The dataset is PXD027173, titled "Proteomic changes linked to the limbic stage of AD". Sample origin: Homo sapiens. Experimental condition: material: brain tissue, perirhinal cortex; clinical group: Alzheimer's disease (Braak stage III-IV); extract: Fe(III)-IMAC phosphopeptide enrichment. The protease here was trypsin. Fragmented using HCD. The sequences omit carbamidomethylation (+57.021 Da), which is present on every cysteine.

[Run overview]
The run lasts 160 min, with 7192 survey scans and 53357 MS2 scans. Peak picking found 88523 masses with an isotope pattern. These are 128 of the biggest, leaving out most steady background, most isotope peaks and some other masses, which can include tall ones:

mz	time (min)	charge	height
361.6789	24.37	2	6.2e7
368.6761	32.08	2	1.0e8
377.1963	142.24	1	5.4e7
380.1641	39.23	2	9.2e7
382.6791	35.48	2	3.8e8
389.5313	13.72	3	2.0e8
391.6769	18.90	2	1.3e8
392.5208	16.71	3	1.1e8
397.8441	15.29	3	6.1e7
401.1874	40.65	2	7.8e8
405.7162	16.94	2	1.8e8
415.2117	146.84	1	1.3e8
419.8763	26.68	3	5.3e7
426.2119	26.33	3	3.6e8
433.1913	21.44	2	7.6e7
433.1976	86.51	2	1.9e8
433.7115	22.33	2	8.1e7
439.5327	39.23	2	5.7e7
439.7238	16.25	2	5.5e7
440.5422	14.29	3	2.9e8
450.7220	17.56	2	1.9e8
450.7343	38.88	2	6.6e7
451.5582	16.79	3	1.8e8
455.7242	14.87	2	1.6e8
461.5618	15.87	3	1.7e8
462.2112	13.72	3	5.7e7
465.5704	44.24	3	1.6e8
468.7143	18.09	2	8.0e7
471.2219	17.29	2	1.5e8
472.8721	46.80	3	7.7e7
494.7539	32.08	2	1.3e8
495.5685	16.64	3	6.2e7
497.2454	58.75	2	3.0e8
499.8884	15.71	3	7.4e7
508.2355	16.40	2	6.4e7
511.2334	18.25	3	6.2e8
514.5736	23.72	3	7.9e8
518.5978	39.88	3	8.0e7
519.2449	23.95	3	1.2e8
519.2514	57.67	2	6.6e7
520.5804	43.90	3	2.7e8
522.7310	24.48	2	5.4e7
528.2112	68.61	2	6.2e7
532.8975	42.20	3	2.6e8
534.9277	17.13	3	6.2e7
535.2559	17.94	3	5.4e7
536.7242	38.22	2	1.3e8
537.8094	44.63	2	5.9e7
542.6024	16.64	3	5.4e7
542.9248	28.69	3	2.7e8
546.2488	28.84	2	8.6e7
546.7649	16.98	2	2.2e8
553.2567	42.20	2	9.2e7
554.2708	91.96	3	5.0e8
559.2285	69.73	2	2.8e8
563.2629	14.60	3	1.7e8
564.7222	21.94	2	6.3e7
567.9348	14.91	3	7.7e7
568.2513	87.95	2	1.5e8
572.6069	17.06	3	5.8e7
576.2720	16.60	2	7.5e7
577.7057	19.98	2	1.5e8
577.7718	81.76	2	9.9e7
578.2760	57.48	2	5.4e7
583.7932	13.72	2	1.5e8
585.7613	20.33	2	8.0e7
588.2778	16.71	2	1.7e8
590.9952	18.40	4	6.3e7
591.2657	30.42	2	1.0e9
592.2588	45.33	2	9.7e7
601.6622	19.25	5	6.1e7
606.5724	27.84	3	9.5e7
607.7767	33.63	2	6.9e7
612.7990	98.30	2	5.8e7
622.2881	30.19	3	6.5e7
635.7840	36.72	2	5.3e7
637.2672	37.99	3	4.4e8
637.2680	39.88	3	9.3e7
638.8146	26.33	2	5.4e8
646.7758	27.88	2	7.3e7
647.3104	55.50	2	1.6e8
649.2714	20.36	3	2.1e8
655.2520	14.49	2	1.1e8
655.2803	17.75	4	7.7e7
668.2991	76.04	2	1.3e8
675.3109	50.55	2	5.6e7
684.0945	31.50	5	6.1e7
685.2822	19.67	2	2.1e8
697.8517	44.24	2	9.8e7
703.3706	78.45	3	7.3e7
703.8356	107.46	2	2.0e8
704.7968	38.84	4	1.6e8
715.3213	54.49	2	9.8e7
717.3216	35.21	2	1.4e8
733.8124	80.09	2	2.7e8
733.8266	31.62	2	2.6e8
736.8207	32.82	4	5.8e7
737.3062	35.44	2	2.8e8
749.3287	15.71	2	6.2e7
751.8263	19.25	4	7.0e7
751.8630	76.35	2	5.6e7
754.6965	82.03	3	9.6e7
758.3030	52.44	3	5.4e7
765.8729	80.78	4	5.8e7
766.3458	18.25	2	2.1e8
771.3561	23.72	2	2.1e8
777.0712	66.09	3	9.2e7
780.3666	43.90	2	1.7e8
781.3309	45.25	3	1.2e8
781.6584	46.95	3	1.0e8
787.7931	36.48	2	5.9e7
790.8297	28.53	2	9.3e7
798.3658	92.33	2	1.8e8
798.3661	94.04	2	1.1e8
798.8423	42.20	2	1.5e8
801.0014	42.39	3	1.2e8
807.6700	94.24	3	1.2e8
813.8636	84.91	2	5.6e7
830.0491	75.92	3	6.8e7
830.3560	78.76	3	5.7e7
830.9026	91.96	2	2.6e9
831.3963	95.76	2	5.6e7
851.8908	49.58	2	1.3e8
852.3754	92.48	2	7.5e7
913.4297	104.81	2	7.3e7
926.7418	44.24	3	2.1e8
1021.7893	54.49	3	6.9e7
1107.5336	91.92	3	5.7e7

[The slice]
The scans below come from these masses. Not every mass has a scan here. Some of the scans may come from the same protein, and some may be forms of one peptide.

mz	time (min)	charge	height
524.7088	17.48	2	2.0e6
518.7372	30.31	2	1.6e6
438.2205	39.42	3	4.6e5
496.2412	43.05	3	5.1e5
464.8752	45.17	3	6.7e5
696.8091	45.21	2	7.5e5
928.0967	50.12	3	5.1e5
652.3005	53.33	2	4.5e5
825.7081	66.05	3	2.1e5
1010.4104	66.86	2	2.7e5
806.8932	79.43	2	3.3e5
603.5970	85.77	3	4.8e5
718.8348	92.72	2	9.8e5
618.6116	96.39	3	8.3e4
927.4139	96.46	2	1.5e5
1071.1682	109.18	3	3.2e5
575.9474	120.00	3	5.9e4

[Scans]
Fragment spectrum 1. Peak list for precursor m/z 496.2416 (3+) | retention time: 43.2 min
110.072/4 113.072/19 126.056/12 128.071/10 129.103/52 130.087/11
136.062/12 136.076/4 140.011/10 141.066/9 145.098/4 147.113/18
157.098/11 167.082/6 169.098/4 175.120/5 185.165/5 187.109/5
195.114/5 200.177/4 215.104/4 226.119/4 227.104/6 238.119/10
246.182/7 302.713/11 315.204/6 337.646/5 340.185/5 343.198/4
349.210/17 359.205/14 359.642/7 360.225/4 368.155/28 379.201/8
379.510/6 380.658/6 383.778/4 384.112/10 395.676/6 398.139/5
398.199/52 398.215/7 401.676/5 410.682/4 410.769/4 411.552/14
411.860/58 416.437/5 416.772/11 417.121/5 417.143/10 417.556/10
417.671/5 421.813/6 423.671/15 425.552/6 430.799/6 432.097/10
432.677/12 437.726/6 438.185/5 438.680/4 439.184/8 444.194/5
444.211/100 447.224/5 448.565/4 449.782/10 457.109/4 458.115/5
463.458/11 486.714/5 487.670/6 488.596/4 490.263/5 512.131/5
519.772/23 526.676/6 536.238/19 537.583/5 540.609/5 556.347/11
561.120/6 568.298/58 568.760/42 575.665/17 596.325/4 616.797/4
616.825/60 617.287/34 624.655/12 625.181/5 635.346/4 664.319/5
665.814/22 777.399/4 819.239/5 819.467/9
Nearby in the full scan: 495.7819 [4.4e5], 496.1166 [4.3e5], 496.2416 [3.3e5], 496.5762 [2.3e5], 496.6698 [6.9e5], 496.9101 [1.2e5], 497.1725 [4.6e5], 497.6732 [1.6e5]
Assignments: 175.120 = y1, 359.205 = y3, 398.199 = y6++, 568.760 = y9++, 617.287 = y10++, 411.860 = y10+++, 665.814 = y11++, 444.211 = y11+++, 157.098 = b2, 349.210 = y6-H3PO4++, 519.772 = y9-H3PO4++, 568.298 = y10-H3PO4++, 616.825 = y11-H3PO4++, 129.103 = a2, 439.184 = internal PPED, 536.238 = internal PPPED
Leading candidate: GVPPPEDLRS(ph)PSR - 98%

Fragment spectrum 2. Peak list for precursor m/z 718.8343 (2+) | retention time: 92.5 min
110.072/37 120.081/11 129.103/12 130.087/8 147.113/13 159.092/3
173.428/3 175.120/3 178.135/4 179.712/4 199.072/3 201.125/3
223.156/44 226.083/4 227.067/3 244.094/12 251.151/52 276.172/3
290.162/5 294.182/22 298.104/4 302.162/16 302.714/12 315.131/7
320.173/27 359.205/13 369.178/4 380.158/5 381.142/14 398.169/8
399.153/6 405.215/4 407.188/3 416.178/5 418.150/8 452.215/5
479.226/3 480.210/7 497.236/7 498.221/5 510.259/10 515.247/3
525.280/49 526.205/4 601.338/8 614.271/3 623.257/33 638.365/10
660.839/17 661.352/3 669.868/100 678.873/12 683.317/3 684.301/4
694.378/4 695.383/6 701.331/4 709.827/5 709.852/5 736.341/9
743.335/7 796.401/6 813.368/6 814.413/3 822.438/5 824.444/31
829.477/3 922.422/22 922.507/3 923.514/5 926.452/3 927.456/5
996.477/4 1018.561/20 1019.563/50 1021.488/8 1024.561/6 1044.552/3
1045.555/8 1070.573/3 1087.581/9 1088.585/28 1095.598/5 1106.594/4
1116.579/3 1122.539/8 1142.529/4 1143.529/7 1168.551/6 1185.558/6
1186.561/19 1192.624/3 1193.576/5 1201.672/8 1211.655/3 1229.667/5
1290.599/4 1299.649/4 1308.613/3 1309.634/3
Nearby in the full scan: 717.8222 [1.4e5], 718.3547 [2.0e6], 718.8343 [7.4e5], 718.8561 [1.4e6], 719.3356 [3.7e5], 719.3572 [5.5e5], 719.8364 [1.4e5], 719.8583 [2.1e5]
Assignments: 175.120 = y1, 359.205 = y3, 526.205 = y4, 623.257 = y5, 736.341 = y6, 922.422 = y7, 1021.488 = y8, 1122.539 = y9, 1193.576 = y10, 1308.613 = y11, 244.094 = b2, 315.131 = b3, 416.178 = b4, 515.247 = b5, 701.331 = b6, 814.413 = b7, 525.280 = y5-H3PO4, 638.365 = y6-H3PO4, 824.444 = y7-H3PO4, 923.514 = y8-H3PO4, 1024.561 = y9-H3PO4, 1095.598 = y10-H3PO4, 1290.599 = y11-H2O, 226.083 = b2-H2O, 227.067 = b2-NH3, 298.104 = b3-NH3, 398.169 = b4-H2O, 399.153 = b4-NH3, 497.236 = b5-H2O, 498.221 = b5-NH3, 683.317 = b6-H2O, 684.301 = b6-NH3, 796.401 = b7-H2O, 709.827 = p-H2O++, 159.092 = immonium W
Leading candidate: QDATVWIPS(ph)PSR - 99%

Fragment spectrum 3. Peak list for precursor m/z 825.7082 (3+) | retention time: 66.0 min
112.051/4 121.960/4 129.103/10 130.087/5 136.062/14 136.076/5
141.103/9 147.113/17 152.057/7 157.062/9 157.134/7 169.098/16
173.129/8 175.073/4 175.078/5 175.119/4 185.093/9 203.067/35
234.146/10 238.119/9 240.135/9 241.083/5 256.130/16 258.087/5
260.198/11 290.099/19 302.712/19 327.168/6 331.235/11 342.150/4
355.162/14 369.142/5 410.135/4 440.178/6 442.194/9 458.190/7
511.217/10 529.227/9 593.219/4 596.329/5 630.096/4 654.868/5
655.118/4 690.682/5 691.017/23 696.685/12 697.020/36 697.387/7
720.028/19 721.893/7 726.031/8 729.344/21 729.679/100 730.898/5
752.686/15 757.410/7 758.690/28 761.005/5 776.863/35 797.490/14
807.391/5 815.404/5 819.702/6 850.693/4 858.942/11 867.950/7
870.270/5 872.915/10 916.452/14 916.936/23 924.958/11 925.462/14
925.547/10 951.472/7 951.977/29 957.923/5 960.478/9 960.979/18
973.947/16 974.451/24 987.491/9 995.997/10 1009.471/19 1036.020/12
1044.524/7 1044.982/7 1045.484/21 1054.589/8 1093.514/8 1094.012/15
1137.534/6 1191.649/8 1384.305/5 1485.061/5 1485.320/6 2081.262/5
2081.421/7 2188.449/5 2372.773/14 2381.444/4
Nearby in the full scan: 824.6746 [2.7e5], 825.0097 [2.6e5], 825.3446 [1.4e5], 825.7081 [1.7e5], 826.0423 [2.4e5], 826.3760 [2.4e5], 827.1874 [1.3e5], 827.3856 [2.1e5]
Assignments: 147.113 = y1, 260.198 = y2, 331.235 = y3, 797.490 = y7, 925.547 = y8, 1054.589 = y9, 1191.649 = y10, 596.329 = y10++, 815.404 = y14++, 872.915 = y15++, 973.947 = y17++, 1009.471 = y18++, 1044.982 = y19++, 1093.514 = y20++, 729.344 = y20+++, 203.067 = b2, 290.099 = b3, 458.190 = b5, 529.227 = b6, 129.103 = y1-H2O, 130.087 = y1-NH3, 730.898 = y13-H3PO4++, 924.958 = y17-H3PO4++, 960.478 = y18-H3PO4++, 995.997 = y19-H3PO4++, 1044.524 = y20-H3PO4++, 369.142 = b4-H2O, 440.178 = b5-H2O, 511.217 = b6-H2O, 175.073 = a2, 819.702 = p-H2O+++, 238.119 = internal SPA-H2O, 240.135 = internal PAA, 256.130 = internal SPA, 327.168 = internal SPAA, 355.162 = internal EQP, 442.194 = internal PAADS, 925.462 = y17-H3PO4++ isotope, 960.979 = y18-H3PO4++ isotope, 974.451 = y17++ isotope, 1094.012 = y20++ isotope
Leading candidate: SDSPAADSDAS(ph)SLHEQPQQIAIK - 50%; else SDSPAADSDASS(ph)LHEQPQQIAIK - 50%

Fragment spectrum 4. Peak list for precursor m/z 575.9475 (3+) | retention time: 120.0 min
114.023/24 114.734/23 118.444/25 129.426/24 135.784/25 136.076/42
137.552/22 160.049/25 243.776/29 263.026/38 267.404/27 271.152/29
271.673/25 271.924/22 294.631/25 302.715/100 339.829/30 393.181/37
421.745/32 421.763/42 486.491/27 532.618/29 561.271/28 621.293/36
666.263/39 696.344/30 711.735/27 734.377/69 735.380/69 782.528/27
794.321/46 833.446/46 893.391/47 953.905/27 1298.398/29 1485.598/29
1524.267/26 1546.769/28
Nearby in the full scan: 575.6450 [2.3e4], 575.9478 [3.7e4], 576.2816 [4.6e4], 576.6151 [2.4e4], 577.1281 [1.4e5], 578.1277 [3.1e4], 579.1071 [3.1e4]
Assignments: 393.181 = y3, 621.293 = y5, 734.377 = y6, 833.446 = y7, 271.152 = b2, 666.263 = b5, 794.321 = b6, 893.391 = b7, 696.344 = b6-H3PO4
Leading candidate: RNS(ph)LDQVVLEVMDK - 99%

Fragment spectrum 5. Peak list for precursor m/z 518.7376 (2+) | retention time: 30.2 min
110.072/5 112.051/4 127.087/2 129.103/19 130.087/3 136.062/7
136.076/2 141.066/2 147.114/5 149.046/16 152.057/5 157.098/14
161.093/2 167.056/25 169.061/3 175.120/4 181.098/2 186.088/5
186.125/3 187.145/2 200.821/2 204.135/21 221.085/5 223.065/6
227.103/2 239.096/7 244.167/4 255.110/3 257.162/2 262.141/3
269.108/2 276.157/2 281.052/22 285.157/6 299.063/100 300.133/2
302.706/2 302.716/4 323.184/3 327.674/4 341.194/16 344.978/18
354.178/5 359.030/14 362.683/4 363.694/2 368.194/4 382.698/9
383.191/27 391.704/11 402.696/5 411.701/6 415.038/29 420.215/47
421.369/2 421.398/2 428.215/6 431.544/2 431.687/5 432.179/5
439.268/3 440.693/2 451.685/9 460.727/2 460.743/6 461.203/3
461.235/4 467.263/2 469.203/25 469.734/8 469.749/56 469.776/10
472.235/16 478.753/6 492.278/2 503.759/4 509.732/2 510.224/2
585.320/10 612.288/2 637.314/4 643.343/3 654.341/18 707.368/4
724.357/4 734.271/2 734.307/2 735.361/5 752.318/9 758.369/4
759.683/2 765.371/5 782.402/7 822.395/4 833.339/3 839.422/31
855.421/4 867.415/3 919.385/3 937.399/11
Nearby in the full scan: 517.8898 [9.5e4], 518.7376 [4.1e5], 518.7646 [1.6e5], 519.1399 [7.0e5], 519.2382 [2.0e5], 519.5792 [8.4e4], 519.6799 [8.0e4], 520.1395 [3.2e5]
Assignments: 147.114 = y1, 204.135 = y2, 341.194 = y3, 472.235 = y4, 585.320 = y5, 752.318 = y6, 440.693 = y7++, 937.399 = y8, 469.203 = y8++, 157.098 = b2, 285.157 = b3, 833.339 = b7, 130.087 = y1-NH3, 186.125 = y2-H2O, 323.184 = y3-H2O, 654.341 = y6-H3PO4, 734.307 = y6-H2O, 327.674 = y6-H3PO4++, 782.402 = y7-H3PO4, 391.704 = y7-H3PO4++, 431.687 = y7-H2O++, 432.179 = y7-NH3++, 839.422 = y8-H3PO4, 919.385 = y8-H2O, 420.215 = y8-H3PO4++, 354.178 = b4-H3PO4, 467.263 = b5-H3PO4, 735.361 = b7-H3PO4, 129.103 = a2, 257.162 = a3, 469.749 = p-H3PO4++, 509.732 = p-H2O++, 510.224 = p-NH3++, 186.088 = internal GQ, 269.108 = internal MH, 110.072 = immonium H
Leading candidate: VGQS(ph)IMHGK - 99%

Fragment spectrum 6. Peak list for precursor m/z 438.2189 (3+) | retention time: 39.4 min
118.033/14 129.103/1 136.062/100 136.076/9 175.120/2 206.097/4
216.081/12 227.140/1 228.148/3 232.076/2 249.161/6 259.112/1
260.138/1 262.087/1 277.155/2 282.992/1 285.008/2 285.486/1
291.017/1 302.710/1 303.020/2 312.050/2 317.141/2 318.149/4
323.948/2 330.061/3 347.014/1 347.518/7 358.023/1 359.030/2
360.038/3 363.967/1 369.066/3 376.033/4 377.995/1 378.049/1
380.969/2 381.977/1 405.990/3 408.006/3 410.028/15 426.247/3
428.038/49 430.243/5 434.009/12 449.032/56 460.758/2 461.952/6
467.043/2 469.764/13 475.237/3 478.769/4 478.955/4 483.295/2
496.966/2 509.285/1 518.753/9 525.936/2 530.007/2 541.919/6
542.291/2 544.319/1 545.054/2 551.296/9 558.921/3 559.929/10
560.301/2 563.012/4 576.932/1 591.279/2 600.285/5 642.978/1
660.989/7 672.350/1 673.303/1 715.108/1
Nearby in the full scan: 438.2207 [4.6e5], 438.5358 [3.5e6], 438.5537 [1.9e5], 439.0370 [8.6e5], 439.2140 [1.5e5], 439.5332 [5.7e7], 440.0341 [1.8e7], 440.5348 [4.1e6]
Assignments: 175.120 = y1, 430.243 = y4, 475.237 = y8++, 518.753 = y9++, 600.285 = y10++, 277.155 = b2, 228.148 = y2-H2O, 426.247 = y8-H3PO4++, 469.764 = y9-H3PO4++, 551.296 = y10-H3PO4++, 591.279 = y10-H2O++, 249.161 = a2, 136.076 = immonium Y
Leading candidate: IYSPVRS(ph)PSAR - 95%

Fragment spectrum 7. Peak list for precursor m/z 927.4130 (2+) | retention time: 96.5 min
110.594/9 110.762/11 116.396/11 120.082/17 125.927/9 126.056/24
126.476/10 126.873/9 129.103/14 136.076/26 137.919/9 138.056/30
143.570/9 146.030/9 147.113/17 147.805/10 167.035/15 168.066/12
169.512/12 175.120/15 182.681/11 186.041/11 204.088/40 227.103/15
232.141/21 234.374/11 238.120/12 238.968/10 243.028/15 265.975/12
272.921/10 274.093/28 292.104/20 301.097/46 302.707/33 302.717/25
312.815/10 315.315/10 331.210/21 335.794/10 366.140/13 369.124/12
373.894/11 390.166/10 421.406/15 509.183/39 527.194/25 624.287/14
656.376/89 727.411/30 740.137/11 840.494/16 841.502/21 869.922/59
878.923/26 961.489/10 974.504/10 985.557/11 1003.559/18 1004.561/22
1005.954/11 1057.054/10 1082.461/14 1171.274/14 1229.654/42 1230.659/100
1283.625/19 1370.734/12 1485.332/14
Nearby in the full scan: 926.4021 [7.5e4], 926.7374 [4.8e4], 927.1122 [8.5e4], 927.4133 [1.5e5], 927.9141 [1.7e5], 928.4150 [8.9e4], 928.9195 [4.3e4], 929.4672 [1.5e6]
Assignments: 175.120 = y1, 232.141 = y2, 331.210 = y3, 656.376 = y6, 727.411 = y7, 840.494 = y8, 1003.559 = y9, 1229.654 = y11, 227.103 = b2, 985.557 = y9-H2O, 369.124 = b3-H2O, 527.194 = b5-H3PO4, 390.166 = internal PEY, 136.076 = immonium Y, 1004.561 = y9 isotope
Leading candidate: EPCGT(ph)PEYLAPEVVGR - 99%

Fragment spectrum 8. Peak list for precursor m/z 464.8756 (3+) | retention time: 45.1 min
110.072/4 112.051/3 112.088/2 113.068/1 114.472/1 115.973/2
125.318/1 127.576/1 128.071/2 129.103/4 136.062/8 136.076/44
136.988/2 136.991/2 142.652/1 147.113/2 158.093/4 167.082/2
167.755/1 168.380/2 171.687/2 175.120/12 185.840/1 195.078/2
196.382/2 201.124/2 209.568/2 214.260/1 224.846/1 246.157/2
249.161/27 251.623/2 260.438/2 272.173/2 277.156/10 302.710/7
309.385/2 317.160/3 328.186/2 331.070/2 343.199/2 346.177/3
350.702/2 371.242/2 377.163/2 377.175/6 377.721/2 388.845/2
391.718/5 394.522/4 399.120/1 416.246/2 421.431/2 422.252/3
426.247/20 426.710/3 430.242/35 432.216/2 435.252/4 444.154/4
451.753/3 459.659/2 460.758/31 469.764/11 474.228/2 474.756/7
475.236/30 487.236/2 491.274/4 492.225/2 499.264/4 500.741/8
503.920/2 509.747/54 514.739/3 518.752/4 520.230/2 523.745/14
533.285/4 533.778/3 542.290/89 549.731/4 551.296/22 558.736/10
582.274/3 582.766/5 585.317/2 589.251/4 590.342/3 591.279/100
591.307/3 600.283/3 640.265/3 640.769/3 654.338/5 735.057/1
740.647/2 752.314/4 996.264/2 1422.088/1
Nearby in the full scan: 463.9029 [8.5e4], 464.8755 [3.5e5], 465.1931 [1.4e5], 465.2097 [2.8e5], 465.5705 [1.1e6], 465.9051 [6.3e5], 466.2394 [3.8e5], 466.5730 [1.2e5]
Relative to scan 6, this peptide measures about 79.97 Da heavier. Recurring here: scan 6's b2, y1, y4 and y8++. Shifted by that mass, divided by the ion's charge: that scan's y9++ to 558.736.
Assignments: 175.120 = y1, 246.157 = y2, 430.242 = y4, 377.175 = y6++, 426.710 = y7++, 475.236 = y8++, 317.160 = y8+++, 558.736 = y9++, 277.156 = b2, 444.154 = b3, 158.093 = y1-NH3, 499.264 = y5-H3PO4, 328.186 = y6-H3PO4++, 377.721 = y7-H3PO4++, 426.247 = y8-H3PO4++, 509.747 = y9-H3PO4++, 549.731 = y9-H2O++, 591.279 = y10-H3PO4++, 346.177 = b3-H3PO4, 249.161 = a2, 432.216 = p-H3PO4+++, 331.070 = internal YS(ph), 520.230 = internal S(ph)PVR, 112.088 = immonium R-NH3, 136.076 = immonium Y
Leading candidate: IYS(ph)PVRS(ph)PSAR - 99%

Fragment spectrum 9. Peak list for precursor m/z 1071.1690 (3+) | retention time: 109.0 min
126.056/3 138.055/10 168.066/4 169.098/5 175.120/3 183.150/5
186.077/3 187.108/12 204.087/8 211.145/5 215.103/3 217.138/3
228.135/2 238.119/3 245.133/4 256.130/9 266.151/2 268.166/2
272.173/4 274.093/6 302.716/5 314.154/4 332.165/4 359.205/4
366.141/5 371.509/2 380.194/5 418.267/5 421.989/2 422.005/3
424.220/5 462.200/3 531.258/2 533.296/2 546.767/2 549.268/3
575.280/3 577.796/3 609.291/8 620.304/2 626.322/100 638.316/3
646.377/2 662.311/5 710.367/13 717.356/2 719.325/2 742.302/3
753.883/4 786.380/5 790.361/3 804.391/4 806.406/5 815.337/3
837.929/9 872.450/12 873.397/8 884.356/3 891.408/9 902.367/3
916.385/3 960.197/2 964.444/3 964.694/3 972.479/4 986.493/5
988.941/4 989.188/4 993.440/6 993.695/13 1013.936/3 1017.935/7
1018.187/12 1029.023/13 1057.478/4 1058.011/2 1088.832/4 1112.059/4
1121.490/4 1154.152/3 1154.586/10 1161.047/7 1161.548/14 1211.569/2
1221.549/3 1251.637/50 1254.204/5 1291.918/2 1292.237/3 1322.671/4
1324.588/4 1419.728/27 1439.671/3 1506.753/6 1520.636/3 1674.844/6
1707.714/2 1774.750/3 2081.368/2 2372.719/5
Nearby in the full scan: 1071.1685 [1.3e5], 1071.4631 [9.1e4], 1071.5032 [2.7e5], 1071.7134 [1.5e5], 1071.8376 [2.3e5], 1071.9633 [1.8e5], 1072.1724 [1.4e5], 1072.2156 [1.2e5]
Assignments: 175.120 = y1, 272.173 = y2, 359.205 = y3, 575.280 = y5, 662.311 = y6, 872.450 = y8, 986.493 = y9, 1154.586 = y11, 577.796 = y11++, 1251.637 = y12, 626.322 = y12++, 1322.671 = y13, 1419.728 = y14, 710.367 = y14++, 1506.753 = y15, 753.883 = y15++, 1674.844 = y17, 837.929 = y17++, 1029.023 = y21++, 1161.047 = y23++, 1211.569 = y24++, 245.133 = b2, 332.165 = b3, 719.325 = b6, 790.361 = b7, 891.408 = b8, 1112.059 = y23-H3PO4++, 314.154 = b3-H2O, 873.397 = b8-H2O, 1057.478 = b10-H3PO4, 1439.671 = b14-H3PO4, 1774.750 = b17-H2O, 217.138 = a2, 169.098 = internal PA, 183.150 = internal PL-CO, 187.108 = internal SV, 211.145 = internal PL, 228.135 = internal VQ, 238.119 = internal SPA-H2O, 256.130 = internal SPA, 266.151 = internal PAP, 380.194 = internal PPAN, 424.220 = internal PASPA, 1161.548 = y23++ isotope
Leading candidate: MLSVQCATPS(ph)PPTSPASPAPPANPLSSESPR - 98%

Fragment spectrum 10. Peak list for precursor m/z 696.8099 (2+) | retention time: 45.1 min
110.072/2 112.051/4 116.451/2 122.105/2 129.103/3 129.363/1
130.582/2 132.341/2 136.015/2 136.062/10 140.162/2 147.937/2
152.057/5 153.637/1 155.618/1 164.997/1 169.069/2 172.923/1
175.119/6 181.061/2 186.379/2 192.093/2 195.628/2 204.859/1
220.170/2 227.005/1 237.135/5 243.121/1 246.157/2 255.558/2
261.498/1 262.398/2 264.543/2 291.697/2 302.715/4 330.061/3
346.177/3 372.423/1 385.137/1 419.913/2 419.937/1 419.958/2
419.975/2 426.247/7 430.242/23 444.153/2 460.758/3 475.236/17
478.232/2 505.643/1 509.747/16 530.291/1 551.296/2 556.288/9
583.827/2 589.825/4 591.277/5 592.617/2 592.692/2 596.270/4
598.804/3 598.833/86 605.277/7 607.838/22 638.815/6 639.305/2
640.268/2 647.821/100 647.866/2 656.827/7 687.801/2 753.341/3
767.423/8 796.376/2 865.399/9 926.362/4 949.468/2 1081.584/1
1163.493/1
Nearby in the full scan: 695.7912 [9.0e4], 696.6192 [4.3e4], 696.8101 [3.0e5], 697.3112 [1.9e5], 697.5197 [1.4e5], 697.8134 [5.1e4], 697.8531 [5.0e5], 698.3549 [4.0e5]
The same neutral mass as scan 8, at another charge and at about the same time. Recurring here: that scan's b3, y1, y2, y4 and y8++.
Assignments: 175.119 = y1, 246.157 = y2, 430.242 = y4, 753.341 = y6, 949.468 = y8, 475.236 = y8++, 444.153 = b3, 640.268 = b5, 796.376 = b6, 426.247 = y8-H3PO4++, 509.747 = y9-H3PO4++, 591.277 = y10-H3PO4++, 346.177 = b3-H3PO4, 865.399 = b7-H3PO4, 647.821 = p-H3PO4++, 687.801 = p-H2O++
Leading candidate: IYS(ph)PVRS(ph)PSAR - 99%

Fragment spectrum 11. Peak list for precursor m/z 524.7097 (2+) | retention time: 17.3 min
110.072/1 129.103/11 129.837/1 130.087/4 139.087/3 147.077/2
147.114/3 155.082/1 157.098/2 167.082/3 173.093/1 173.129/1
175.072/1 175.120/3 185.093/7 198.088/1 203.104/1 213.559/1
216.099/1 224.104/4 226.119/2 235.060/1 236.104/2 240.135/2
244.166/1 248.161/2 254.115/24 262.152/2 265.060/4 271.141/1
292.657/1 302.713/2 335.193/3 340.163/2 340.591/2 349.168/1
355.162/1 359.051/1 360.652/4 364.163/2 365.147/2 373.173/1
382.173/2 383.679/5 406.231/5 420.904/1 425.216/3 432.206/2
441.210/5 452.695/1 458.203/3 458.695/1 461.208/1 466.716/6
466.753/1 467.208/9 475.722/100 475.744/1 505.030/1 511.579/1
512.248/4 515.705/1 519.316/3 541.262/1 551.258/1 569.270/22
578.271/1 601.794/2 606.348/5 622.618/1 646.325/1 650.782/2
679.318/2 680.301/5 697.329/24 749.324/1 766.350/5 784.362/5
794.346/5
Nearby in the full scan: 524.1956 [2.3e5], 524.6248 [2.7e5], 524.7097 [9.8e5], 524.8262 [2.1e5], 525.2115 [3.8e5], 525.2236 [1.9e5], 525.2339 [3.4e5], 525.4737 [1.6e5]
Assignments: 175.120 = y1, 262.152 = y2, 425.216 = y3, 512.248 = y4, 569.270 = y5, 697.329 = y6, 349.168 = y6++, 784.362 = y7, 441.210 = y8++, 265.060 = b2, 551.258 = y5-H2O, 679.318 = y6-H2O, 680.301 = y6-NH3, 340.163 = y6-H2O++, 766.350 = y7-H2O, 383.679 = y7-H2O++, 432.206 = y8-H2O++, 167.082 = b2-H3PO4, 254.115 = b3-H3PO4, 382.173 = b4-H3PO4, 475.722 = p-H3PO4++, 515.705 = p-H2O++, 157.098 = internal PS-CO, 185.093 = internal PS, 198.088 = internal SQ-H2O, 216.099 = internal SQ
Leading candidate: S(ph)PSQGSYSR - 85%; else SPS(ph)QGSYSR - 10%

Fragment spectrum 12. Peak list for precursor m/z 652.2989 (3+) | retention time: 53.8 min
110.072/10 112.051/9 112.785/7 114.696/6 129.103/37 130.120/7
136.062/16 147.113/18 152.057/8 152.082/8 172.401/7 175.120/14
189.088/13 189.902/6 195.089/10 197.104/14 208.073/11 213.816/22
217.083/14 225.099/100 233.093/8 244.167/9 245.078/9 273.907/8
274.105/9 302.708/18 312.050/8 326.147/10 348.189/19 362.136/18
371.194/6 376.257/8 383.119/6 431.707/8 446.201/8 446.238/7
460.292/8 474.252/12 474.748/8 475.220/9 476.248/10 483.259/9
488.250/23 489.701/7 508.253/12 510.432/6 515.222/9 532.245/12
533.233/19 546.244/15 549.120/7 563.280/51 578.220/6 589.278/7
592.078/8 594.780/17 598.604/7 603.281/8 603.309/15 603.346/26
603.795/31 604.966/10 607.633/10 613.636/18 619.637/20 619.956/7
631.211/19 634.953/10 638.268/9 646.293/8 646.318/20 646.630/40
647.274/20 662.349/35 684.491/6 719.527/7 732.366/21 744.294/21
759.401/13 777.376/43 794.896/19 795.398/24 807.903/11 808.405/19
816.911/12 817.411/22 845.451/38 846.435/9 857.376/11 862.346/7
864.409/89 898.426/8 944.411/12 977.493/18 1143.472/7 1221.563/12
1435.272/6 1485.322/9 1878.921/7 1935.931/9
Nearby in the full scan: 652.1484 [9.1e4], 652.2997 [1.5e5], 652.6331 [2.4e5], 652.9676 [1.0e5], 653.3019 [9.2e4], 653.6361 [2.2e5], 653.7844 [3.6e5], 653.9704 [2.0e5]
Assignments: 147.113 = y1, 348.189 = y4, 476.248 = y5, 563.280 = y6, 662.349 = y7, 777.376 = y8, 864.409 = y9, 977.493 = y10, 1221.563 = y12, 225.099 = b2, 326.147 = b3, 489.701 = b8++, 546.244 = b9++, 647.274 = b11++, 129.103 = y1-H2O, 816.911 = y16-H3PO4++, 508.253 = b5-H3PO4, 638.268 = b11-H2O++, 197.104 = a2, 619.637 = p-H3PO4+++, 646.293 = p-H2O+++, 646.630 = p-NH3+++, 110.072 = immonium H, 817.411 = y16-H3PO4++ isotope
Leading candidate: SHTS(ph)LKDELSDVSQGGSK - 95%

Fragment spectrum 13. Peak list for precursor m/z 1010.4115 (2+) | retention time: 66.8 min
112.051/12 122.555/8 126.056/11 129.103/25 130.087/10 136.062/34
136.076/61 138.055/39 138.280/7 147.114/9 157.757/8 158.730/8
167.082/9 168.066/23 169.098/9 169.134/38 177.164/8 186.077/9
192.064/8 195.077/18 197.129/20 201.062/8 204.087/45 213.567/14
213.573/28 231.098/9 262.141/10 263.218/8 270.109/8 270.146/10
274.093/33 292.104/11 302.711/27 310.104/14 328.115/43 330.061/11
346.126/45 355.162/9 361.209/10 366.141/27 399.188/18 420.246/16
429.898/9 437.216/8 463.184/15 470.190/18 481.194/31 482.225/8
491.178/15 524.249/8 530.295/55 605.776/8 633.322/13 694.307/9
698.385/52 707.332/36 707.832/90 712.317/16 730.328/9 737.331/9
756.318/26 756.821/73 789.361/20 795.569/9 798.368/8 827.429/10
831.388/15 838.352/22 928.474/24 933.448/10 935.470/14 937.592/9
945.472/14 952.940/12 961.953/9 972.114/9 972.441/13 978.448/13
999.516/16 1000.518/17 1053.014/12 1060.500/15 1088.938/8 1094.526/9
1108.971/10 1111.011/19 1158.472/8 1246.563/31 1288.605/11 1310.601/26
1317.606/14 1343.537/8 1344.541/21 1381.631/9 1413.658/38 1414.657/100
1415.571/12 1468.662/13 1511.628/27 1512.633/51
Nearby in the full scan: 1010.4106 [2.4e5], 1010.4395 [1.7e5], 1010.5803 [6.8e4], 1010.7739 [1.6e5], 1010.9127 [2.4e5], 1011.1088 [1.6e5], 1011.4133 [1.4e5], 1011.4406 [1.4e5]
Assignments: 147.114 = y1, 262.141 = y2, 361.209 = y3, 633.322 = y6, 1343.537 = y12, 1511.628 = y14, 756.318 = y14++, 231.098 = b2, 346.126 = b3, 129.103 = y1-H2O, 130.087 = y1-NH3, 831.388 = y8-H3PO4, 1413.658 = y14-H3PO4, 707.332 = y14-H3PO4++, 328.115 = b3-H2O, 491.178 = b4-H2O, 136.076 = immonium Y
Leading candidate: ETDYPAGEDLS(ph)ESGQVDK - 98%

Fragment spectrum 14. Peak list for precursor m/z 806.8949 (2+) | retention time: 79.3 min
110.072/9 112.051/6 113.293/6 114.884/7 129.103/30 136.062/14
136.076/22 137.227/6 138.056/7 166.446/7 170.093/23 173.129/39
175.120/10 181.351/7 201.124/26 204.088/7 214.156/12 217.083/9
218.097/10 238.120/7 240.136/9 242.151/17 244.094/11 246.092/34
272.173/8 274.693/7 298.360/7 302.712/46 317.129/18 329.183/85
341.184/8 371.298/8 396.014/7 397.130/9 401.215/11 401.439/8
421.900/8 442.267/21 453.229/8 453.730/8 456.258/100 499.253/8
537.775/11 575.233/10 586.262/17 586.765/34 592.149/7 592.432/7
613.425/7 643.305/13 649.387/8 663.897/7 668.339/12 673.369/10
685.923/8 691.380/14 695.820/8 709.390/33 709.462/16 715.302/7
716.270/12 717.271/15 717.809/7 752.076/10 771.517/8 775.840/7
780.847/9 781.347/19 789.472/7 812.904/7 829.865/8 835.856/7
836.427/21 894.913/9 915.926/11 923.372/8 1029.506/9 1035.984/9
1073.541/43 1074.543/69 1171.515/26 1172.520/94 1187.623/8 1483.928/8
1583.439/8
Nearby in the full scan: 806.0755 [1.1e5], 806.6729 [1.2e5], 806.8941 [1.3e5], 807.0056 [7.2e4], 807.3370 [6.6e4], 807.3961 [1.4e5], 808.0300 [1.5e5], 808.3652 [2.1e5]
Assignments: 175.120 = y1, 272.173 = y2, 456.258 = y4, 668.339 = y6, 836.427 = y8, 1171.515 = y11, 586.262 = y11++, 201.124 = b2, 329.183 = b3, 442.267 = b4, 453.229 = y9-H3PO4++, 1073.541 = y11-H3PO4, 173.129 = a2, 453.730 = y9-H3PO4++ isotope
Leading candidate: SLQLPAS(ph)PAPDPSPR - 99%

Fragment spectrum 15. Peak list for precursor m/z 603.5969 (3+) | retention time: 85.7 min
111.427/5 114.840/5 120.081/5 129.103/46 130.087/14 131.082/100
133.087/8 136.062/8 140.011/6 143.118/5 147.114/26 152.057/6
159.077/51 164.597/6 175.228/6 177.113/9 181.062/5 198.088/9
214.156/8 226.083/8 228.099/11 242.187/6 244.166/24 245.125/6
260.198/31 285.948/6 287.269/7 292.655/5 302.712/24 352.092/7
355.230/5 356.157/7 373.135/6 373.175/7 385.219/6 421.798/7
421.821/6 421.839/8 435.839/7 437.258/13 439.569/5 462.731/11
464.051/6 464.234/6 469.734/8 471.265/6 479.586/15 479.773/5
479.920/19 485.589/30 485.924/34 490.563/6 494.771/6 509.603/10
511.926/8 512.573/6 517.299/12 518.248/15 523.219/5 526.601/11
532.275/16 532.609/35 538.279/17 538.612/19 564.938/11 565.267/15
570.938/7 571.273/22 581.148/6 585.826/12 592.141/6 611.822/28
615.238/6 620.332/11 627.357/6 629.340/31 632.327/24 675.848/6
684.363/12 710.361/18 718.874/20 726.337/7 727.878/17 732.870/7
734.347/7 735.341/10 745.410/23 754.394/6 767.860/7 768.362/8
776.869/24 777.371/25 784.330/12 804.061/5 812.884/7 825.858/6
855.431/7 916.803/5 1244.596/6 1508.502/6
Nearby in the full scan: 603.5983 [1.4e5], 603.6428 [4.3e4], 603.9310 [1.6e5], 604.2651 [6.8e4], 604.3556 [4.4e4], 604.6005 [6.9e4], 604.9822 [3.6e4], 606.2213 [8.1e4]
Assignments: 147.114 = y1, 260.198 = y2, 517.299 = y4, 632.327 = y5, 745.410 = y6, 437.258 = y7++, 494.771 = y8++, 825.858 = y13++, 159.077 = b2, 129.103 = y1-H2O, 130.087 = y1-NH3, 242.187 = y2-H2O, 585.826 = y10-H3PO4++, 629.340 = y11-H3PO4++, 776.869 = y13-H3PO4++, 228.099 = b3-H3PO4, 356.157 = b4-H3PO4, 131.082 = a2, 570.938 = p-H3PO4+++, 373.135 = internal DQE, 777.371 = y13-H3PO4++ isotope
Leading candidate: SAS(ph)QSS(ph)LDKLDQELK - 85%; else SAS(ph)QS(ph)SLDKLDQELK - 10%

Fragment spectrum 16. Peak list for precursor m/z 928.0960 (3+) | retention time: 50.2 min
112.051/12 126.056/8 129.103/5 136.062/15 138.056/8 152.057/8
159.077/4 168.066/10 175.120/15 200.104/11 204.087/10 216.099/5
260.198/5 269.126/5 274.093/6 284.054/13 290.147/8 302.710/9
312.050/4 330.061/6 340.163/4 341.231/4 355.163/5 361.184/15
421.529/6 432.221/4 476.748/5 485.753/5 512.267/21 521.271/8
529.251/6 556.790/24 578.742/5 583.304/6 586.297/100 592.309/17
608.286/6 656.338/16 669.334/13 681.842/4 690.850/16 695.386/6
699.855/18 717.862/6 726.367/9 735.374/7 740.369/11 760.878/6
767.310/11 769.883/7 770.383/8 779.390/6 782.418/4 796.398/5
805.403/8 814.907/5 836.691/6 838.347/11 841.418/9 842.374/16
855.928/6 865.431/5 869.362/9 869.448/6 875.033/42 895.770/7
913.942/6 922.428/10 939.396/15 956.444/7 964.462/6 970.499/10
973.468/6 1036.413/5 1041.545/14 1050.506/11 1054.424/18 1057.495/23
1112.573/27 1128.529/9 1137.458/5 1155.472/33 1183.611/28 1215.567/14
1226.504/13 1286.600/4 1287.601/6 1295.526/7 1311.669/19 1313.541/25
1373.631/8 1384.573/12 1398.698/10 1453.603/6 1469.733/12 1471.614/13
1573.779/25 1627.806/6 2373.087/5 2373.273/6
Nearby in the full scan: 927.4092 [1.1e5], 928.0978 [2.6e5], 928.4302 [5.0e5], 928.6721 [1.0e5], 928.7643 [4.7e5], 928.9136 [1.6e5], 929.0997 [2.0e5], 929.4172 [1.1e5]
Assignments: 175.120 = y1, 290.147 = y2, 361.184 = y3, 432.221 = y4, 586.297 = y6, 767.310 = y7, 838.347 = y8, 939.396 = y9, 1054.424 = y10, 1155.472 = y11, 1226.504 = y12, 1313.541 = y13, 1384.573 = y14, 1471.614 = y15, 341.231 = b3, 695.386 = b6, 782.418 = b7, 869.448 = b8, 970.499 = b9, 485.753 = b9++, 1041.545 = b10, 521.271 = b10++, 1112.573 = b11, 556.790 = b11++, 1183.611 = b12, 592.309 = b12++, 1311.669 = b13, 656.338 = b13++, 1398.698 = b14, 699.855 = b14++, 1469.733 = b15, 735.374 = b15++, 1627.806 = b17, 669.334 = y7-H3PO4, 740.369 = y8-H3PO4, 841.418 = y9-H3PO4, 956.444 = y10-H3PO4, 1036.413 = y10-H2O, 1057.495 = y11-H3PO4, 1137.458 = y11-H2O, 529.251 = y11-H3PO4++, 1128.529 = y12-H3PO4, 1215.567 = y13-H3PO4, 1295.526 = y13-H2O, 608.286 = y13-H3PO4++, 1286.600 = y14-H3PO4, 1373.631 = y15-H3PO4, 1453.603 = y15-H2O, 476.748 = b9-H2O++, 512.267 = b10-H2O++, 583.304 = b12-H2O++, 690.850 = b14-H2O++, 726.367 = b15-H2O++, 769.883 = b16-H2O++, 770.383 = b16-NH3++, 805.403 = b17-H2O++, 855.928 = b18-H2O++, 964.462 = b20-NH3++, 159.077 = internal SA, 200.104 = internal AQ, 216.099 = internal QS, 355.163 = internal PEQ, 1287.601 = y14-H3PO4 isotope
Leading candidate: LRAPEQSSTAAAQSASATDTAT(ph)PGAADR - 99%

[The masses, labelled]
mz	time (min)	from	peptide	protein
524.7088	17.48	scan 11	S(ph)PSQGSYSR (site uncertain)	PLEKHA6
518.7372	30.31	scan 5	VGQS(ph)IMHGK	ADCY9
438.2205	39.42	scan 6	IYSPVRS(ph)PSAR	PLEKHA6
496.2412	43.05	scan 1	GVPPPEDLRS(ph)PSR	PLEKHA6
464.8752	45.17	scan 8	IYS(ph)PVRS(ph)PSAR	PLEKHA6
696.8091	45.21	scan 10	IYS(ph)PVRS(ph)PSAR	PLEKHA6
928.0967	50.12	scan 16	LRAPEQSSTAAAQSASATDTAT(ph)PGAADR	a variant or close relative of CAMKV
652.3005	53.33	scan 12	SHTS(ph)LKDELSDVSQGGSK	a variant or close relative of SPAG9
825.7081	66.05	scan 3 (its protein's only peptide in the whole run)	SDSPAADSDAS(ph)SLHEQPQQIAIK (site uncertain)	MFAP3L (rests on one peptide)
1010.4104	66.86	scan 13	ETDYPAGEDLS(ph)ESGQVDK	SPAG9
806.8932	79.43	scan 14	SLQLPAS(ph)PAPDPSPR	PLEKHA6
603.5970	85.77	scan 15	SAS(ph)QSS(ph)LDKLDQELK (site uncertain)	SPAG9
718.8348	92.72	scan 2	QDATVWIPS(ph)PSR	PLEKHA6
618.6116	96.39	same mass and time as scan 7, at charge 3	EPCGT(ph)PEYLAPEVVGR	CAMKV
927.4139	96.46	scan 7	EPCGT(ph)PEYLAPEVVGR	CAMKV
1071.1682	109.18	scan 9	MLSVQCATPS(ph)PPTSPASPAPPANPLSSESPR	PLEKHA6
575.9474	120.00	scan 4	RNS(ph)LDQVVLEVMDK	TESPA1

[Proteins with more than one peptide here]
- Scans 1, 2, 6, 8, 9, 10, 11 and 14: 6 peptides of Pleckstrin homology domain-containing family A member 6 (PLEKHA6, Q9Y2H5). These scans cover residues 327-339, 418-429, 459-467, 470-480, 842-856 and 1008-1038 of its 1048 residues.
- Scans 7 and 16: 2 peptides of CaM kinase-like vesicle-associated protein (CAMKV, Q8NCB2) or of its close relatives.
- Scans 12, 13 and 15: 3 peptides of C-Jun-amino-terminal kinase-interacting protein 4 (SPAG9, O60271) or of its close relatives.